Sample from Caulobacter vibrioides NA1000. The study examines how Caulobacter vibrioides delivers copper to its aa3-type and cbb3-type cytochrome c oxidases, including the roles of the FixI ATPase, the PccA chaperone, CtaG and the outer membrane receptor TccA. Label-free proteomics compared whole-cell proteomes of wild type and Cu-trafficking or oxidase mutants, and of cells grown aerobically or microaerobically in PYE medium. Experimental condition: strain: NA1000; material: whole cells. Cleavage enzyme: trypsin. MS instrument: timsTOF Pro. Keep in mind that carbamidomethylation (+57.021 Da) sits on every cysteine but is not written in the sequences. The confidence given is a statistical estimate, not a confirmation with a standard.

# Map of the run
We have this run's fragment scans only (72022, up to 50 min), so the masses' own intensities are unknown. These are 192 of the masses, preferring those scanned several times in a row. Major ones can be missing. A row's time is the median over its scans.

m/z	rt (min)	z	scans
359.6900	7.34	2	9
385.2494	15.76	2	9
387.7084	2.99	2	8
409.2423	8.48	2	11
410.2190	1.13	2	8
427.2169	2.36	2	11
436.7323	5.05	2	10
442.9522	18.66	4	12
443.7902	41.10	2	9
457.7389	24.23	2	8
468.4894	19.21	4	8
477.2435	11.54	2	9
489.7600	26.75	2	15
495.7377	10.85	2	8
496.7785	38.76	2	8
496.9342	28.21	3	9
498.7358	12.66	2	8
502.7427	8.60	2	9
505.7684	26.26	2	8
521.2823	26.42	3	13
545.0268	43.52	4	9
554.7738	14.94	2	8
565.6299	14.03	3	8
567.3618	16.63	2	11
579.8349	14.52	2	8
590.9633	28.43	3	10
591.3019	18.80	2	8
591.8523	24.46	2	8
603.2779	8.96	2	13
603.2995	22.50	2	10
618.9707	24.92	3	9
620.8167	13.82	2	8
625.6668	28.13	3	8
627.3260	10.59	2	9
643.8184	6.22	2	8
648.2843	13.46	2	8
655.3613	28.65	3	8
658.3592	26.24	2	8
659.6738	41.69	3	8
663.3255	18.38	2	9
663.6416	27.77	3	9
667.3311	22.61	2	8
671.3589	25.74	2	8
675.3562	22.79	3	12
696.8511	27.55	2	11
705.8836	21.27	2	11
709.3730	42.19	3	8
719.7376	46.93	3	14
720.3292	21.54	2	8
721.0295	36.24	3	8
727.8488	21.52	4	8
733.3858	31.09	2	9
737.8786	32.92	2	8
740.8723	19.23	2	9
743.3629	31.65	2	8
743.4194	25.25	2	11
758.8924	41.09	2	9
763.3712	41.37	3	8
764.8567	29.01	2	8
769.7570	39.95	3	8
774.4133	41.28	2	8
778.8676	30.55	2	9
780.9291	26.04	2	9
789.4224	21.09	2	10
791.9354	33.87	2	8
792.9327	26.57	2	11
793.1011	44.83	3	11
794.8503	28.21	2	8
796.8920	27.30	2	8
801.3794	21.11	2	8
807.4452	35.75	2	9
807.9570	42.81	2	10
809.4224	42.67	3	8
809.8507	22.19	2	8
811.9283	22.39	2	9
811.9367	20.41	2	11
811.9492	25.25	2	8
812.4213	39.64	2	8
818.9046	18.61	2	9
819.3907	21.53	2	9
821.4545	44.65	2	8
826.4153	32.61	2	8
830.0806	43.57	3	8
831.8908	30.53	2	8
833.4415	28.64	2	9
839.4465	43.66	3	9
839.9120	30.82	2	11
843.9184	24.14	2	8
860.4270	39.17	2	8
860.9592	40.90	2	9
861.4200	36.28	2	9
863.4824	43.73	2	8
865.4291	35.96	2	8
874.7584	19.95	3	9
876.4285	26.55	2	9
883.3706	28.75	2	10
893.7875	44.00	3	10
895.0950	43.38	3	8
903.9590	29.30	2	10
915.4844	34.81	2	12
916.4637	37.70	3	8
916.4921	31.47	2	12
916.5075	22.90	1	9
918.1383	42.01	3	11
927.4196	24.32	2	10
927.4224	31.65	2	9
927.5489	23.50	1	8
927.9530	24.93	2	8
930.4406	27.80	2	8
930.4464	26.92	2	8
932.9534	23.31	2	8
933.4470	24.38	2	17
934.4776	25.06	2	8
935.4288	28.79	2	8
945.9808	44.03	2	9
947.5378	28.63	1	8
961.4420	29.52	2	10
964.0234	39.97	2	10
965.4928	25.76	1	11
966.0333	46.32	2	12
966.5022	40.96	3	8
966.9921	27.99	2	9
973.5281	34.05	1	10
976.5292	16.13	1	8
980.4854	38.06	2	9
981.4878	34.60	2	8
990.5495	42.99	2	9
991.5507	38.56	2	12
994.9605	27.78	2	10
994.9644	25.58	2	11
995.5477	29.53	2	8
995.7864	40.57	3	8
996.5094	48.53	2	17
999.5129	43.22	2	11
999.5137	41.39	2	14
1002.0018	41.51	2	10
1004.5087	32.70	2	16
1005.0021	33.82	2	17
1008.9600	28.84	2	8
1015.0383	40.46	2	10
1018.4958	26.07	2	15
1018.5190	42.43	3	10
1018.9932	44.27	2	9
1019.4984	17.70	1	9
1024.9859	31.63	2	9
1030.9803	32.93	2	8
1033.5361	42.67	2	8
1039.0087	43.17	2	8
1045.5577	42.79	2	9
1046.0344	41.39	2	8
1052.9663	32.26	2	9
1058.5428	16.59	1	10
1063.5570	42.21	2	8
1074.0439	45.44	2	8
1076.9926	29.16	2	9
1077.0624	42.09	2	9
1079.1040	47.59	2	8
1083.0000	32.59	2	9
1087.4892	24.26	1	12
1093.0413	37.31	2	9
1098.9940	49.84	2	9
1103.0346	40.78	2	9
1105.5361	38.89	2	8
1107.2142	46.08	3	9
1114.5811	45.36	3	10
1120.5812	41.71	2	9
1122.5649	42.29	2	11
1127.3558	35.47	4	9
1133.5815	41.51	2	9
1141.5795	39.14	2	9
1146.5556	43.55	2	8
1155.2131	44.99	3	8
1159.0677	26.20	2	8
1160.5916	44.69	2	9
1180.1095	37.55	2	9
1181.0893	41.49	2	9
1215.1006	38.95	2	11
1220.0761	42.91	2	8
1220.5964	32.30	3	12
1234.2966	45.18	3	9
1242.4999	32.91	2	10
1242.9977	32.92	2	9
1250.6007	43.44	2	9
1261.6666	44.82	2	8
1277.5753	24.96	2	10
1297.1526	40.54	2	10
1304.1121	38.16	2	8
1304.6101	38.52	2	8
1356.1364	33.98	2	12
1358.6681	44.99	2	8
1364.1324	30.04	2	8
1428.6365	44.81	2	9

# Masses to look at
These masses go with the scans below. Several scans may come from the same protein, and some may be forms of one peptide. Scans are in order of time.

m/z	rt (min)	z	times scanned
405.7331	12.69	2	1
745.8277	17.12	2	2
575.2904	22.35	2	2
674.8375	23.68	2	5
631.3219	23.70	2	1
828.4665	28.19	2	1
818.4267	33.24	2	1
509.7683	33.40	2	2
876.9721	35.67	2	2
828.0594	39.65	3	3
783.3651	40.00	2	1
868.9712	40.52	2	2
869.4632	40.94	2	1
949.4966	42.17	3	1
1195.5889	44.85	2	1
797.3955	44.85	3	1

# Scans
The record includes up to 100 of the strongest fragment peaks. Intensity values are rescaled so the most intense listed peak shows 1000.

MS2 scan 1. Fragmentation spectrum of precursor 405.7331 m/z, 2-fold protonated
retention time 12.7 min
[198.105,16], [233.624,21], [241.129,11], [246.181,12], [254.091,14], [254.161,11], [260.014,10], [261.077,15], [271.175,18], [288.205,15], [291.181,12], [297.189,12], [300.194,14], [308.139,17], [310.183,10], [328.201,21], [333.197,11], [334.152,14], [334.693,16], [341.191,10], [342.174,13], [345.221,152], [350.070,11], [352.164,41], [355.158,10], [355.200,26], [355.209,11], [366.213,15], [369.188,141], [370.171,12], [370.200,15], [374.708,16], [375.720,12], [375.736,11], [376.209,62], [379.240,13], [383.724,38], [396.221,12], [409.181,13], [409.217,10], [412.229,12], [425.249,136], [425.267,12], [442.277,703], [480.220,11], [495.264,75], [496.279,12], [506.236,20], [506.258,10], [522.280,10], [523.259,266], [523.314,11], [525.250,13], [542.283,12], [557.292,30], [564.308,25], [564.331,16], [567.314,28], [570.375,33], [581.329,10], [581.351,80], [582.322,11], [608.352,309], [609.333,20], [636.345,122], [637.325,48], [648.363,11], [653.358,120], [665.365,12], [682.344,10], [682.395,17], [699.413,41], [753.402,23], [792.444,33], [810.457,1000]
Ranked matches:
1. [-18.0106]-ETRPGLR - 90%
Peak annotations: y2 at 288.205, y3 at 345.221, y4 at 442.277, y6 at 699.413, b3 at 369.188, b4++ at 233.624, b5 at 523.259, b6 at 636.345, y2-NH3 at 271.175, y3-NH3 at 328.201, y4-NH3 at 425.249, y5-NH3 at 581.351, y5-NH3++ at 291.181, y6-NH3 at 682.395, b3-NH3 at 352.164, b5-NH3 at 506.236, a3 at 341.191, a5 at 495.264, a6 at 608.352, precursor at 810.457, internal RP at 254.161, internal TRP at 355.209, internal TRPG at 412.229

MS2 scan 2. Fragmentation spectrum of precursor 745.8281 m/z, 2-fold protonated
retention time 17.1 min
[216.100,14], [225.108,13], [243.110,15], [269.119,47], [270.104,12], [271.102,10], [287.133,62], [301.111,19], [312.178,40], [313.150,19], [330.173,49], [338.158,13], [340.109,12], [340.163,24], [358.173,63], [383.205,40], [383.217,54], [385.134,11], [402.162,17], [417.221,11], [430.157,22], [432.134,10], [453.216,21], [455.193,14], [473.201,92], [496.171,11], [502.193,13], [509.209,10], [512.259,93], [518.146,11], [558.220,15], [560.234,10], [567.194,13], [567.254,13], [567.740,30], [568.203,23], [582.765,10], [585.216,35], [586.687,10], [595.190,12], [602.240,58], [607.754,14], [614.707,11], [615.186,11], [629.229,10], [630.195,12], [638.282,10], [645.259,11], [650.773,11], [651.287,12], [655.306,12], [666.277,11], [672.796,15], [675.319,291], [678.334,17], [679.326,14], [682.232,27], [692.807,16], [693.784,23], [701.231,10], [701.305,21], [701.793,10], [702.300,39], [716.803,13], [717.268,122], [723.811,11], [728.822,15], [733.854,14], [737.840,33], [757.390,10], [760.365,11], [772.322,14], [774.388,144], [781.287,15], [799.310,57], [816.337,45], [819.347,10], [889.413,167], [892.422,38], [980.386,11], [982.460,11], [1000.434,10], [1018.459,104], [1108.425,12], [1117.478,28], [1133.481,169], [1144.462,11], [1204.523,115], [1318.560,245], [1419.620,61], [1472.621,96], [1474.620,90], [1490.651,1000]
Ranked matches:
1. ATNADEDVYEAHR - 99%
Peak annotations: y2 at 312.178, y3 at 383.217, y4 at 512.259, y5 at 675.319, y6 at 774.388, y7 at 889.413, y8 at 1018.459, y9 at 1133.481, y9++ at 567.254, y10 at 1204.523, y11 at 1318.560, y12 at 1419.620, b3 at 287.133, b4 at 358.173, b5 at 473.201, b6 at 602.240, b7 at 717.268, b8 at 816.337, b10 at 1108.425, y8-H2O at 1000.434, y11-H2O++ at 650.773, y12-H2O++ at 701.305, y12-NH3++ at 701.793, b3-NH3 at 270.104, b4-H2O at 340.163, b5-H2O at 455.193, b6-NH3 at 585.216, b8-NH3 at 799.310, precursor at 1490.651, internal TN at 216.100, internal NAD at 301.111, internal TNAD at 402.162, internal NADE at 430.157

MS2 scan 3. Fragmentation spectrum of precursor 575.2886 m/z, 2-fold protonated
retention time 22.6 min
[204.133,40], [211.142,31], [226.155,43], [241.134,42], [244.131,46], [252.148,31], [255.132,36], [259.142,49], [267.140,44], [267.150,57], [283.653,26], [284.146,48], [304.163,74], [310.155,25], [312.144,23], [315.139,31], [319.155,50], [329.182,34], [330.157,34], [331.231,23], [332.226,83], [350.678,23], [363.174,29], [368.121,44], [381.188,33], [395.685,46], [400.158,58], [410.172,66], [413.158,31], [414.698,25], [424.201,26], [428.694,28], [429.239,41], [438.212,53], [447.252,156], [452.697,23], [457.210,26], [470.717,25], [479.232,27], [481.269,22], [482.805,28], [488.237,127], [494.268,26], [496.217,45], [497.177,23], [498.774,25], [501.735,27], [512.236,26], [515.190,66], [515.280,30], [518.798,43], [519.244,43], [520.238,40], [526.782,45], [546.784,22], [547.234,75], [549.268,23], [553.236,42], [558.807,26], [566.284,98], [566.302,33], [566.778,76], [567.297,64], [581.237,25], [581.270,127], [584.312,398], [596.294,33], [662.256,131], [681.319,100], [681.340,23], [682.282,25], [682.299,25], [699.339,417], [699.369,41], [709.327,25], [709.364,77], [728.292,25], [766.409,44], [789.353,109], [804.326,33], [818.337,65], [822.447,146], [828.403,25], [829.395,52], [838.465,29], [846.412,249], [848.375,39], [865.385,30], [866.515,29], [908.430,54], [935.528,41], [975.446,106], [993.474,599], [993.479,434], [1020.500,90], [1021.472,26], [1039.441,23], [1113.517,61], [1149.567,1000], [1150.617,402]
Ranked matches:
1. GVFFDHDKGK - 99%
Peak annotations: y2 at 204.133, y3 at 332.226, y4 at 447.252, y5 at 584.312, y6 at 699.339, y7 at 846.412, y8 at 993.479, b3 at 304.163, b7 at 818.337, y4-H2O at 429.239, y5-H2O at 566.302, y5-H2O++ at 283.653, y5-NH3++ at 284.146, y6-H2O at 681.319, y6-NH3 at 682.299, y7-H2O at 828.403, y7-H2O++ at 414.698, y8-H2O at 975.446, y8-H2O++ at 488.237, precursor-H2O++ at 566.284, precursor-NH3++ at 566.778, precursor at 1149.567, internal DHD at 368.121, internal HDK at 381.188, internal FDH at 400.158, internal FFD at 410.172

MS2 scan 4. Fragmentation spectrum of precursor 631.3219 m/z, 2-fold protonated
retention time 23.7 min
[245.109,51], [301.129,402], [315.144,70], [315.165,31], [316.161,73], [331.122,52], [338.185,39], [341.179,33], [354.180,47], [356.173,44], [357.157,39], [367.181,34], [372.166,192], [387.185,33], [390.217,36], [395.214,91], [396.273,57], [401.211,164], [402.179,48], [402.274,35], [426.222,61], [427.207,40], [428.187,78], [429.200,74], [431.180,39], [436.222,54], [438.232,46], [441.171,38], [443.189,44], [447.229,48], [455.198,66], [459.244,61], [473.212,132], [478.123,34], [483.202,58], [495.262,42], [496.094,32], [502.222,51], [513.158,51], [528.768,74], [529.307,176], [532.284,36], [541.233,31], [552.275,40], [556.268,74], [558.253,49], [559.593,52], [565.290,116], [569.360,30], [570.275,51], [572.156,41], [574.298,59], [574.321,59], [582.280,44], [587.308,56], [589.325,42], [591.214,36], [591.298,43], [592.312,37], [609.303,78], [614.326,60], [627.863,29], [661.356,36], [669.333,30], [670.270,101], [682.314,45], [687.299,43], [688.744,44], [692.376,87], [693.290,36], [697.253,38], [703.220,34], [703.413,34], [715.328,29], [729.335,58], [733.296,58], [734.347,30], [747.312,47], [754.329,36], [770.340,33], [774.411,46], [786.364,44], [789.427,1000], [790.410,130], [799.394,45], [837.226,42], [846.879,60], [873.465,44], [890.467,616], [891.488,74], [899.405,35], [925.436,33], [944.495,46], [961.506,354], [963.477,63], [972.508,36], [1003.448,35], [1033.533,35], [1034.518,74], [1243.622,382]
Ranked matches:
1. GGWATPYKPER - 99%
Peak annotations: y3 at 401.211, y4 at 529.307, y5 at 692.376, y6 at 789.427, y6++ at 395.214, y7 at 890.467, y8 at 961.506, y9++ at 574.298, b3 at 301.129, b4 at 372.166, b5 at 473.212, b6 at 570.275, y8-NH3 at 944.495, y9-H2O++ at 565.290, b5-H2O at 455.198, b7-H2O at 715.328, internal GWA at 315.144

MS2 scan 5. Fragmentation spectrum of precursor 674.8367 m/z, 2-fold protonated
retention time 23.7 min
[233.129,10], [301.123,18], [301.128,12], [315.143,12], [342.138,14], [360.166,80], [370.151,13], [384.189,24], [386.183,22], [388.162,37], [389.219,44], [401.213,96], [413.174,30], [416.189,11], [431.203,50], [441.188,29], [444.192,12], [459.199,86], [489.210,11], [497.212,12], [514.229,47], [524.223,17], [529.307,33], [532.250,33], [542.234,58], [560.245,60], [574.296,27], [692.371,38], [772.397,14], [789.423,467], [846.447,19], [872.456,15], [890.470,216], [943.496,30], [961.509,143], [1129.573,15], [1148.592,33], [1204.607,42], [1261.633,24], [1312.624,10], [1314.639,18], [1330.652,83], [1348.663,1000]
Compared with scan 4, the neutral mass is about 87.03 Da heavier. The peaks in common include that scan's y3, y4, y5, y6, y7, y8 and y9++. Moved by the same mass: that scan's b3 to 388.162 (b4 here), b4 to 459.199 (b5 here), b5 to 560.245 (b6 here).
Ranked matches:
1. SGGWATPYKPER - 99%
Peak annotations: y3 at 401.213, y4 at 529.307, y5 at 692.371, y6 at 789.423, y7 at 890.470, y8 at 961.509, y9++ at 574.296, y10 at 1204.607, y11 at 1261.633, b4 at 388.162, b5 at 459.199, b6 at 560.245, y3-NH3 at 384.189, y6-NH3 at 772.397, y7-H2O at 872.456, y8-H2O at 943.496, y9-H2O at 1129.573, b4-H2O at 370.151, b5-H2O at 441.188, b6-H2O at 542.234, a4 at 360.166, a5 at 431.203, a6 at 532.250, precursor at 1348.663, internal GGW at 301.128, internal GWA at 315.143, internal PYK at 389.219, internal GWAT at 416.189

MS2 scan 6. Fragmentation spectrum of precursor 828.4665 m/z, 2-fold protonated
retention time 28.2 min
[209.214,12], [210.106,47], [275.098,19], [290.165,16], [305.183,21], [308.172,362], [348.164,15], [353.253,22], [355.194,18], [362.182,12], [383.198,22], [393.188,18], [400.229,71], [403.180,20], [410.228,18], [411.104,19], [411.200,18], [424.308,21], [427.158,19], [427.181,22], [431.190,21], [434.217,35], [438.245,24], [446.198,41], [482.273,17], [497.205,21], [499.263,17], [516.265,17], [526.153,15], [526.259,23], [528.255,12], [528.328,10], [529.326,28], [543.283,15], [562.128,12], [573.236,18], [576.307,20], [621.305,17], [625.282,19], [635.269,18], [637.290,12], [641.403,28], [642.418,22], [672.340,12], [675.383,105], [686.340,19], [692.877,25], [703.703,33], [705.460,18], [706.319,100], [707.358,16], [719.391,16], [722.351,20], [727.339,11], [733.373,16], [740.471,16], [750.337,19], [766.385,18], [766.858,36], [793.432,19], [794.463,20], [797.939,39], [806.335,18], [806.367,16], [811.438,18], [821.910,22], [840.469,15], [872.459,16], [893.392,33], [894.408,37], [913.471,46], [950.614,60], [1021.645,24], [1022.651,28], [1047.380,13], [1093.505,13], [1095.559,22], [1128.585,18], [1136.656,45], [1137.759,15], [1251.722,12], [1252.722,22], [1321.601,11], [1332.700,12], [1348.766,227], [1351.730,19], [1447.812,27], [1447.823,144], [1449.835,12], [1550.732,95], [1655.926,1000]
Ranked matches:
1. AHVPDDAPIVLKPGAR - 99%
Peak annotations: y4 at 400.229, y5 at 528.328, y6 at 641.403, y7 at 740.471, y9 at 950.614, y10 at 1021.645, y12 at 1251.722, y13 at 1348.766, y14 at 1447.823, b3 at 308.172, b6 at 635.269, b7 at 706.319, b11 at 1128.585, y4-NH3 at 383.198, b3-H2O at 290.165, b8-H2O++ at 393.188, b10-H2O++ at 499.263, precursor at 1655.926, internal VPDD at 427.181, y10 13C at 1022.651

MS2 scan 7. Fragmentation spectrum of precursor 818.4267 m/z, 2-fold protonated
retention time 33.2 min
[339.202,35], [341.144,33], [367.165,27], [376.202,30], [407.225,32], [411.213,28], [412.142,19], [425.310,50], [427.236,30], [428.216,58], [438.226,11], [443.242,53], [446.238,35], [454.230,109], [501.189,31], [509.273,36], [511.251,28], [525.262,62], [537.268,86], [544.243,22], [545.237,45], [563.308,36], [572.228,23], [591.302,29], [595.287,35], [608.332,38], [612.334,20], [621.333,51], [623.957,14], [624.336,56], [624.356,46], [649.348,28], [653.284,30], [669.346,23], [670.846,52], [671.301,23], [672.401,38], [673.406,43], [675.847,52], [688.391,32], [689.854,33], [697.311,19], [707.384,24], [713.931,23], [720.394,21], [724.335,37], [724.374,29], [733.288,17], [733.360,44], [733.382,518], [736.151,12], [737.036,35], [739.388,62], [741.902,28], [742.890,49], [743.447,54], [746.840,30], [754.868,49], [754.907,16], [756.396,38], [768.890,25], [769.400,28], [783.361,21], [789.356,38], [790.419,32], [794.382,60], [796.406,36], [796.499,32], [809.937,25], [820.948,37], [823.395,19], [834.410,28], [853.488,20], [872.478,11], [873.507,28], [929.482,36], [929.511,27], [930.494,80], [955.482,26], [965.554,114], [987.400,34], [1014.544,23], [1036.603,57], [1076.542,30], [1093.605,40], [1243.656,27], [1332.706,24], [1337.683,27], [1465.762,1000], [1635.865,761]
Ranked matches:
1. VAGAEDGALLDVAAAHR - 99%
Peak annotations: y6 at 624.356, y7 at 739.388, y9 at 965.554, y10 at 1036.603, y11 at 1093.605, y13 at 1337.683, y13++ at 669.346, y15 at 1465.762, y15++ at 733.382, y16++ at 768.890, b5 at 428.216, b8 at 671.301, y15-H2O++ at 724.374, b8-H2O at 653.284

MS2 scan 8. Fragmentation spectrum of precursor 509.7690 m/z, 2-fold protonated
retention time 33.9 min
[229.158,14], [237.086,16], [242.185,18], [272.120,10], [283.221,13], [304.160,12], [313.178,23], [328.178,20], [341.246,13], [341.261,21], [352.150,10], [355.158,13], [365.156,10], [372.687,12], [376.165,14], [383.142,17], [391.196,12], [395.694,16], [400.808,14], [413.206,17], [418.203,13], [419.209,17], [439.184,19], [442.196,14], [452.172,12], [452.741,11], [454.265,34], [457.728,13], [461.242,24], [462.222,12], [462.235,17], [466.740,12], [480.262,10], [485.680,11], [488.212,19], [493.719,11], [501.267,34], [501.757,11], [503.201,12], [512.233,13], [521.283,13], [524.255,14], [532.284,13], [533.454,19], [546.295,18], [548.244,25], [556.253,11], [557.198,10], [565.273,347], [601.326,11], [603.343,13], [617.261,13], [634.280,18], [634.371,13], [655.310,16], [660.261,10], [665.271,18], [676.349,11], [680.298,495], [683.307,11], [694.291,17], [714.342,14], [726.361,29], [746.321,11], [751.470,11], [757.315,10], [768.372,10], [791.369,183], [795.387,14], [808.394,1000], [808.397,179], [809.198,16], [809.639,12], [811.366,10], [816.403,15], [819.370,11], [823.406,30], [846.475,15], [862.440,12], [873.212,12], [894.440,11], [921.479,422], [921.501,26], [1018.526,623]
Ranked matches:
1. PIKDFNER - 99%
Peak annotations: y2 at 304.160, y3 at 418.203, y4 at 565.273, y5 at 680.298, y6 at 808.394, y7 at 921.479, y7++ at 461.242, b4 at 454.265, b5 at 601.326, y4-NH3 at 548.244, y6-NH3 at 791.369, y6-H2O++ at 395.694, precursor at 1018.526, internal IK at 242.185, internal KDF at 391.196

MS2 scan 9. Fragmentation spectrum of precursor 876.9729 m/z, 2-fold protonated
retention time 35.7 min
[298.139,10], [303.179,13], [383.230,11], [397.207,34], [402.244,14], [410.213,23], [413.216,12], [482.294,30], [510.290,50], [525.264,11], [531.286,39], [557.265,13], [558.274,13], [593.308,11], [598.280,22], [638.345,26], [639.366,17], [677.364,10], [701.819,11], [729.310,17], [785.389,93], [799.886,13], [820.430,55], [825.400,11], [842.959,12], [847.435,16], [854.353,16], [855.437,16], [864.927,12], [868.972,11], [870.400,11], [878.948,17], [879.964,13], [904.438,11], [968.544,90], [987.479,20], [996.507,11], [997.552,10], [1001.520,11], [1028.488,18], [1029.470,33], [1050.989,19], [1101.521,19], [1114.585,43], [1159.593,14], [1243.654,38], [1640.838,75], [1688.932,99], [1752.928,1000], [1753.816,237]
Ranked matches:
1. IPEAVQM[+15.9949]PNLIEVQR - 99%
Peak annotations: y2 at 303.179, y3 at 402.244, y4 at 531.286, y8 at 968.544, y10 at 1243.654, y14++ at 820.430, b5 at 510.290, b6 at 638.345, b7 at 785.389, a5 at 482.294, precursor at 1752.928

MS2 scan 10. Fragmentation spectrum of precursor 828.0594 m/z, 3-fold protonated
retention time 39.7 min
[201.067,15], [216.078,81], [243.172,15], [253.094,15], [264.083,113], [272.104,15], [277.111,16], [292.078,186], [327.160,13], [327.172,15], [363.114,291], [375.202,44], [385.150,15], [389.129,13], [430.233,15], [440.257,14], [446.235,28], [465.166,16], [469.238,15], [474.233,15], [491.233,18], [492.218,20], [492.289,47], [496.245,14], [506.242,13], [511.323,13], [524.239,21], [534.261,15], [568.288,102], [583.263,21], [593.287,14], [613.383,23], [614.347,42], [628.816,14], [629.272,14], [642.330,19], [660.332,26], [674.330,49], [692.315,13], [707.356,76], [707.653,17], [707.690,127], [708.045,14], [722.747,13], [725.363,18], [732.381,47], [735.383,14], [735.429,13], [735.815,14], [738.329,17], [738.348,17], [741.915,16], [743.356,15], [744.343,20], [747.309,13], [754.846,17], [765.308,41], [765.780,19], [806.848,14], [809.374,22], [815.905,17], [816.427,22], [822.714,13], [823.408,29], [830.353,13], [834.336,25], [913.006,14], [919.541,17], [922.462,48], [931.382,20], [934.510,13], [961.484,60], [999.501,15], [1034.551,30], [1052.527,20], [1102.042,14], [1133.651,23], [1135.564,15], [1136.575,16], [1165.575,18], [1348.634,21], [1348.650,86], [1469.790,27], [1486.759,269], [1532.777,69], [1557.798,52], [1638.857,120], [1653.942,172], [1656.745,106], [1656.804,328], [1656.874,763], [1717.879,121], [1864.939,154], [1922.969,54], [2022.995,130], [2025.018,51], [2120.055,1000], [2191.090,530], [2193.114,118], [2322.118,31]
Ranked matches:
1. CMAPTGFSVAIPDGYEMQVRPR - 90%
Peak annotations: y9 at 1135.564, y9++ at 568.288, y11++ at 674.330, y15 at 1717.879, y16 at 1864.939, y17++ at 961.484, y18 at 2022.995, y19 at 2120.055, y19+++ at 707.356, y20 at 2191.090, y21 at 2322.118, b2 at 292.078, b3 at 363.114, b7 at 765.308, b7-H2O at 747.309, b8-H2O at 834.336, a2 at 264.083, y19+++ 13C at 707.690, y9 13C at 1136.575

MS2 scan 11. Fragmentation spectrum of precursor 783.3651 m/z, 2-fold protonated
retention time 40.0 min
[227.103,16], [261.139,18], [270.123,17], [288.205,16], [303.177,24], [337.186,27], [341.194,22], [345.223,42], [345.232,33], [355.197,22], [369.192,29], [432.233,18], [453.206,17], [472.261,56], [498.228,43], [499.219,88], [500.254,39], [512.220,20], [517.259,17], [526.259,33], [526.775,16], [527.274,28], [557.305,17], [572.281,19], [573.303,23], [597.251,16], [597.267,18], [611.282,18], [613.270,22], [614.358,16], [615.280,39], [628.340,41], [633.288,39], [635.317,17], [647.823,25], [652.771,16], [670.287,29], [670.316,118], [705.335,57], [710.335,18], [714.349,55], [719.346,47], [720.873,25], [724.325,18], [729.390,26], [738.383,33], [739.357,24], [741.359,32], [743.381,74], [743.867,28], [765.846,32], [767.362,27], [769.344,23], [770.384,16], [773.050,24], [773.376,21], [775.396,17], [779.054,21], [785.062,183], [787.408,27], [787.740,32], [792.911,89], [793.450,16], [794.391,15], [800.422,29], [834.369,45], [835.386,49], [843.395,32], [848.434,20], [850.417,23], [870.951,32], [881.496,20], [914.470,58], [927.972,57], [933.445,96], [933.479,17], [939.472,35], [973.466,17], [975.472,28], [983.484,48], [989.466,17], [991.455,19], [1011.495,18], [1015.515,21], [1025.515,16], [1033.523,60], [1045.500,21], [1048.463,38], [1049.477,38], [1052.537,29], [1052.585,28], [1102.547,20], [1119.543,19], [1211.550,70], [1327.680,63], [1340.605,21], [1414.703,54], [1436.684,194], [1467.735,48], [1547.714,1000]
Ranked matches:
1. EPKYDVEECIQR - 99%
Peak annotations: y2 at 303.177, y5 at 705.335, y6 at 834.369, y7 at 933.445, y8 at 1048.463, y10++ at 670.316, y11 at 1436.684, b2 at 227.103, b3 at 355.197, b5 at 633.288, y9-H2O++ at 597.267, y11-NH3++ at 710.335, b3-H2O at 337.186, b4-H2O at 500.254, b5-H2O at 615.280, b6-H2O at 714.349, b7-H2O at 843.395

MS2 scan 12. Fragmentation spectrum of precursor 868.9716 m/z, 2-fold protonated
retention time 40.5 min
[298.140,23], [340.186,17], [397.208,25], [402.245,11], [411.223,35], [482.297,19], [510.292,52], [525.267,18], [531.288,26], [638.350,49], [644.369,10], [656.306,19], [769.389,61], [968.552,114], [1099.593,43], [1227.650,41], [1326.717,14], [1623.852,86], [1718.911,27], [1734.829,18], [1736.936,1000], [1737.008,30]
Relative to scan 9, this peptide measures about 16.00 Da lighter. Recurring here: scan 9's b5, b6, y3, y4 and y8. Moved by the same mass: scan 9's b7 to 769.389, y10 to 1227.650.
Ranked matches:
1. IPEAVQMPNLIEVQR - 99%
Peak annotations: y3 at 402.245, y4 at 531.288, y5 at 644.369, y8 at 968.552, y9 at 1099.593, y10 at 1227.650, y11 at 1326.717, y14 at 1623.852, b3 at 340.186, b4 at 411.223, b5 at 510.292, b6 at 638.350, b7 at 769.389, a5 at 482.297, precursor at 1736.936, internal PEA at 298.140, internal PEAV at 397.208, internal PEAVQ at 525.267, internal PEAVQM at 656.306

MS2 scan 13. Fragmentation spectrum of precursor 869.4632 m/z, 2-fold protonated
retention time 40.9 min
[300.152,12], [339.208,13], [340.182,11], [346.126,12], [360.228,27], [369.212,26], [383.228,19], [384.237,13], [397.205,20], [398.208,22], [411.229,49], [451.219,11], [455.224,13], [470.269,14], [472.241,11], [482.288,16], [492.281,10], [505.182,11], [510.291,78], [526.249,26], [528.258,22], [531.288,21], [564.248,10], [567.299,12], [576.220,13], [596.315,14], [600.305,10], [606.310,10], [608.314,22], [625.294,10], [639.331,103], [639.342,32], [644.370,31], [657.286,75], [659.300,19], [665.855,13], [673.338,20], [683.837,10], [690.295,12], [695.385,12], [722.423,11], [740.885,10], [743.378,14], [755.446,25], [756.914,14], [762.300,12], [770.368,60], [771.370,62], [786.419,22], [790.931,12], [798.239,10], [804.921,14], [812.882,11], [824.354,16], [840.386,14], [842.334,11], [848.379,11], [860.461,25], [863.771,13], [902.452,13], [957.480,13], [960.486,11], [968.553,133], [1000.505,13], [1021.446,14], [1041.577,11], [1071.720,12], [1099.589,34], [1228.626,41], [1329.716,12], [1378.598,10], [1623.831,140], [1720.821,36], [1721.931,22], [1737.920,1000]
Compared with scan 12, this peptide measures about 0.98 Da heavier. Recurring here: scan 12's b3, b4, b5, y4, y5, y8 and y9. Moved by the same mass: that scan's b6 to 639.331, b7 to 770.368, y10 to 1228.626.
Ranked matches:
1. IPEAVQ[+0.9840]MPNLIEVQR - 99%
Peak annotations: y4 at 531.288, y5 at 644.370, y8 at 968.553, y9 at 1099.589, y10 at 1228.626, b3 at 340.182, b4 at 411.229, b5 at 510.291, b6 at 639.331, b7 at 770.368, y3-H2O at 384.237, y10-NH3++ at 606.310, b5-H2O at 492.281, a4 at 383.228, precursor-H2O++ at 860.461, precursor at 1737.920, internal EAV at 300.152, internal PEAV at 397.205, internal PEAVQ[+0.9840] at 526.249, internal PEAVQ[+0.9840]M at 657.286

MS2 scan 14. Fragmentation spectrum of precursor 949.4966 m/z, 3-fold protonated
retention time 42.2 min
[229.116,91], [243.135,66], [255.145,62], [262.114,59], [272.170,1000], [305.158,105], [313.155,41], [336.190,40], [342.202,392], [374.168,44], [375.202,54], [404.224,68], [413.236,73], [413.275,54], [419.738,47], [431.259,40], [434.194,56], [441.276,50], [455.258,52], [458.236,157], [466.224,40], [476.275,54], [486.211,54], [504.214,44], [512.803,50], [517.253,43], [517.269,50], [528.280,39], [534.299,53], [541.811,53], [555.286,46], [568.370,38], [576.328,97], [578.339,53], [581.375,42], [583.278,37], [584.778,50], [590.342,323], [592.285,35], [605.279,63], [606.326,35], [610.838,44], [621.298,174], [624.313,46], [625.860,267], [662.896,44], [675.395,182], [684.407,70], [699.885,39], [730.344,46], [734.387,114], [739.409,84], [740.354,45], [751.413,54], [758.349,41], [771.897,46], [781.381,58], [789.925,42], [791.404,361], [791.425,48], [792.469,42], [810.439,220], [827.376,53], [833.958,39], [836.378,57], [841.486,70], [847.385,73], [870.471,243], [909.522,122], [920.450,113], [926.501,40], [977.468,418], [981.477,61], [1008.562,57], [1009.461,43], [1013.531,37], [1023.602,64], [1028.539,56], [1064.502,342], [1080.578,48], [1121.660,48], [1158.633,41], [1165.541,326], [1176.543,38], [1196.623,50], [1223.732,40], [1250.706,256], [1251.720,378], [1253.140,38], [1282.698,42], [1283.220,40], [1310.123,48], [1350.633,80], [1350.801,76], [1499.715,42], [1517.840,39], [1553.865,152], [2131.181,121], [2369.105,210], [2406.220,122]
Ranked matches:
1. VELVASDRPVIAVFGGATSGEGLYADPR - 99%
Peak annotations: y2 at 272.170, y4 at 458.236, y5 at 621.298, y6 at 734.387, y7 at 791.404, y8 at 920.450, y9 at 977.468, y10 at 1064.502, y11 at 1165.541, y11++ at 583.278, y14 at 1350.633, y24 at 2406.220, y25++ at 1253.140, b2 at 229.116, b3 at 342.202, b4 at 441.276, b8 at 870.471, b11++ at 590.342, b12 at 1250.706, b12++ at 625.860, b13++ at 675.395, b15 at 1553.865, b21++ at 1028.539, y2-NH3 at 255.145, y15-H2O++ at 740.354, b19-H2O++ at 926.501, a4 at 413.275, internal EL at 243.135, internal AVFG at 375.202, internal ELVA at 413.236, b12 13C at 1251.720

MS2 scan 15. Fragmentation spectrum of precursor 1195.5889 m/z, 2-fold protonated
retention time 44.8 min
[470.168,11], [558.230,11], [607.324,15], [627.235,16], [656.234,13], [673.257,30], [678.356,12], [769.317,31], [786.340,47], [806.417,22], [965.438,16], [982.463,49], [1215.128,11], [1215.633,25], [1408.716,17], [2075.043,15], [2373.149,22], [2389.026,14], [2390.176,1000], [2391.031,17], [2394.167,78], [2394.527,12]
Ranked matches:
1. WEGNADLPVPAYATVGAAGFDLR - 90%
Peak annotations: y5 at 607.324, y6 at 678.356, y8 at 806.417, y14 at 1408.716, y21 at 2075.043, b5 at 558.230, b6 at 673.257, b7 at 786.340, b9 at 982.463, b4-NH3 at 470.168, b6-NH3 at 656.234, b7-NH3 at 769.317, b9-NH3 at 965.438, precursor at 2390.176

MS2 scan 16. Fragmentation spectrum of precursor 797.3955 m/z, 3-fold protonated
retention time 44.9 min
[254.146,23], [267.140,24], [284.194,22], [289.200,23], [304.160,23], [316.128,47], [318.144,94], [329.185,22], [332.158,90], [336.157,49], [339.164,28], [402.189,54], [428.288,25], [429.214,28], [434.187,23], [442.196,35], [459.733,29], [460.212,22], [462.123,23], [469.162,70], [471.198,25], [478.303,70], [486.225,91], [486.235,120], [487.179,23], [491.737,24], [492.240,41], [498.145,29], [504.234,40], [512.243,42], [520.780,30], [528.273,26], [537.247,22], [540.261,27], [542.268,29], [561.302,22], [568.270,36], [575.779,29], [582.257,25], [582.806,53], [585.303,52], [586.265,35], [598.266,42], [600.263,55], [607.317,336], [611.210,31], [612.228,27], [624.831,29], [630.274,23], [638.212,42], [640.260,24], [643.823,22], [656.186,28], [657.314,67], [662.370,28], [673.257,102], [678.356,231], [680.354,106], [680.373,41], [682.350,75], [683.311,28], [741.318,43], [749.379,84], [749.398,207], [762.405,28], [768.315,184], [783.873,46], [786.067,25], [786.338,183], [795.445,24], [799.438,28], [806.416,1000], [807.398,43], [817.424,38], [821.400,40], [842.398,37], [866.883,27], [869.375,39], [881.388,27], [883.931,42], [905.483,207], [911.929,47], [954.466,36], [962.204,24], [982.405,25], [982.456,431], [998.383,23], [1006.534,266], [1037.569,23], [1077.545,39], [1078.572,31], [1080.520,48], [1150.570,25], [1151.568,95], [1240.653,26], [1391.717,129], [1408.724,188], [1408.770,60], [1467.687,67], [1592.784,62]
Same neutral mass as scan 15, at another charge and at about the same time. The peaks in common include scan 15's b6, b7, b9, y5, y6, y8 and y14.
Ranked matches:
1. WEGNADLPVPAYATVGAAGFDLR - 99%
Peak annotations: y5 at 607.317, y5++ at 304.160, y6 at 678.356, y7 at 749.398, y8 at 806.416, y9 at 905.483, y10 at 1006.534, y12 at 1240.653, y14 at 1408.724, b2 at 316.128, b6 at 673.257, b7 at 786.338, b9 at 982.456, b11 at 1150.570, y4-NH3++ at 267.140, y14-NH3 at 1391.717, b14-H2O at 1467.687, a9 at 954.466, internal YAT-H2O at 318.144, internal PAY at 332.158, internal YAT at 336.157

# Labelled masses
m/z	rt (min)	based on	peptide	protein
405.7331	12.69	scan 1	[-18.0106]-ETRPGLR	rpoB
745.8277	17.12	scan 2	ATNADEDVYEAHR	Aminomethyltransferase family protein (A0A0H3C3H4)
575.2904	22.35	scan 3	GVFFDHDKGK	rpoB
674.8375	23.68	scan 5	SGGWATPYKPER	rpoB
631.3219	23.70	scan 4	GGWATPYKPER	rpoB
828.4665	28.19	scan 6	AHVPDDAPIVLKPGAR	dut
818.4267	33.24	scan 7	VAGAEDGALLDVAAAHR	Aminomethyltransferase family protein (A0A0H3C3H4)
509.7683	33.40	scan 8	PIKDFNER	rpoB
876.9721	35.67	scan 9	IPEAVQM[+15.9949]PNLIEVQR	rpoB
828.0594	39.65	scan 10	CMAPTGFSVAIPDGYEMQVRPR	dut
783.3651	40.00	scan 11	EPKYDVEECIQR	rpoB
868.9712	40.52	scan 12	IPEAVQMPNLIEVQR	rpoB
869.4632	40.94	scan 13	IPEAVQ[+0.9840]MPNLIEVQR	rpoB
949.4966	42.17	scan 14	VELVASDRPVIAVFGGATSGEGLYADPR	Aminomethyltransferase family protein (A0A0H3C3H4)
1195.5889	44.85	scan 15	WEGNADLPVPAYATVGAAGFDLR	dut
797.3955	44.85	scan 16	WEGNADLPVPAYATVGAAGFDLR	dut

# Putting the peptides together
- Scans 1, 3, 4, 5, 8, 9, 11, 12 and 13: 7 peptides of DNA-directed RNA polymerase subunit beta (rpoB, B8GZW7). These scans cover residues 18-32, 42-48, 62-69, 81-92, 160-169 and 240-251 of its 1356 residues.
- Scans 2, 7 and 14: 3 peptides of Aminomethyltransferase family protein (CCNA_00389, A0A0H3C3H4). These scans cover residues 60-76, 92-119 and 132-144 of its 263 residues.
- Scans 6, 10, 15 and 16: 3 peptides of Deoxyuridine 5'-triphosphate nucleotidohydrolase (dut, B8GVZ0). These scans cover residues 15-75 of its 155 residues.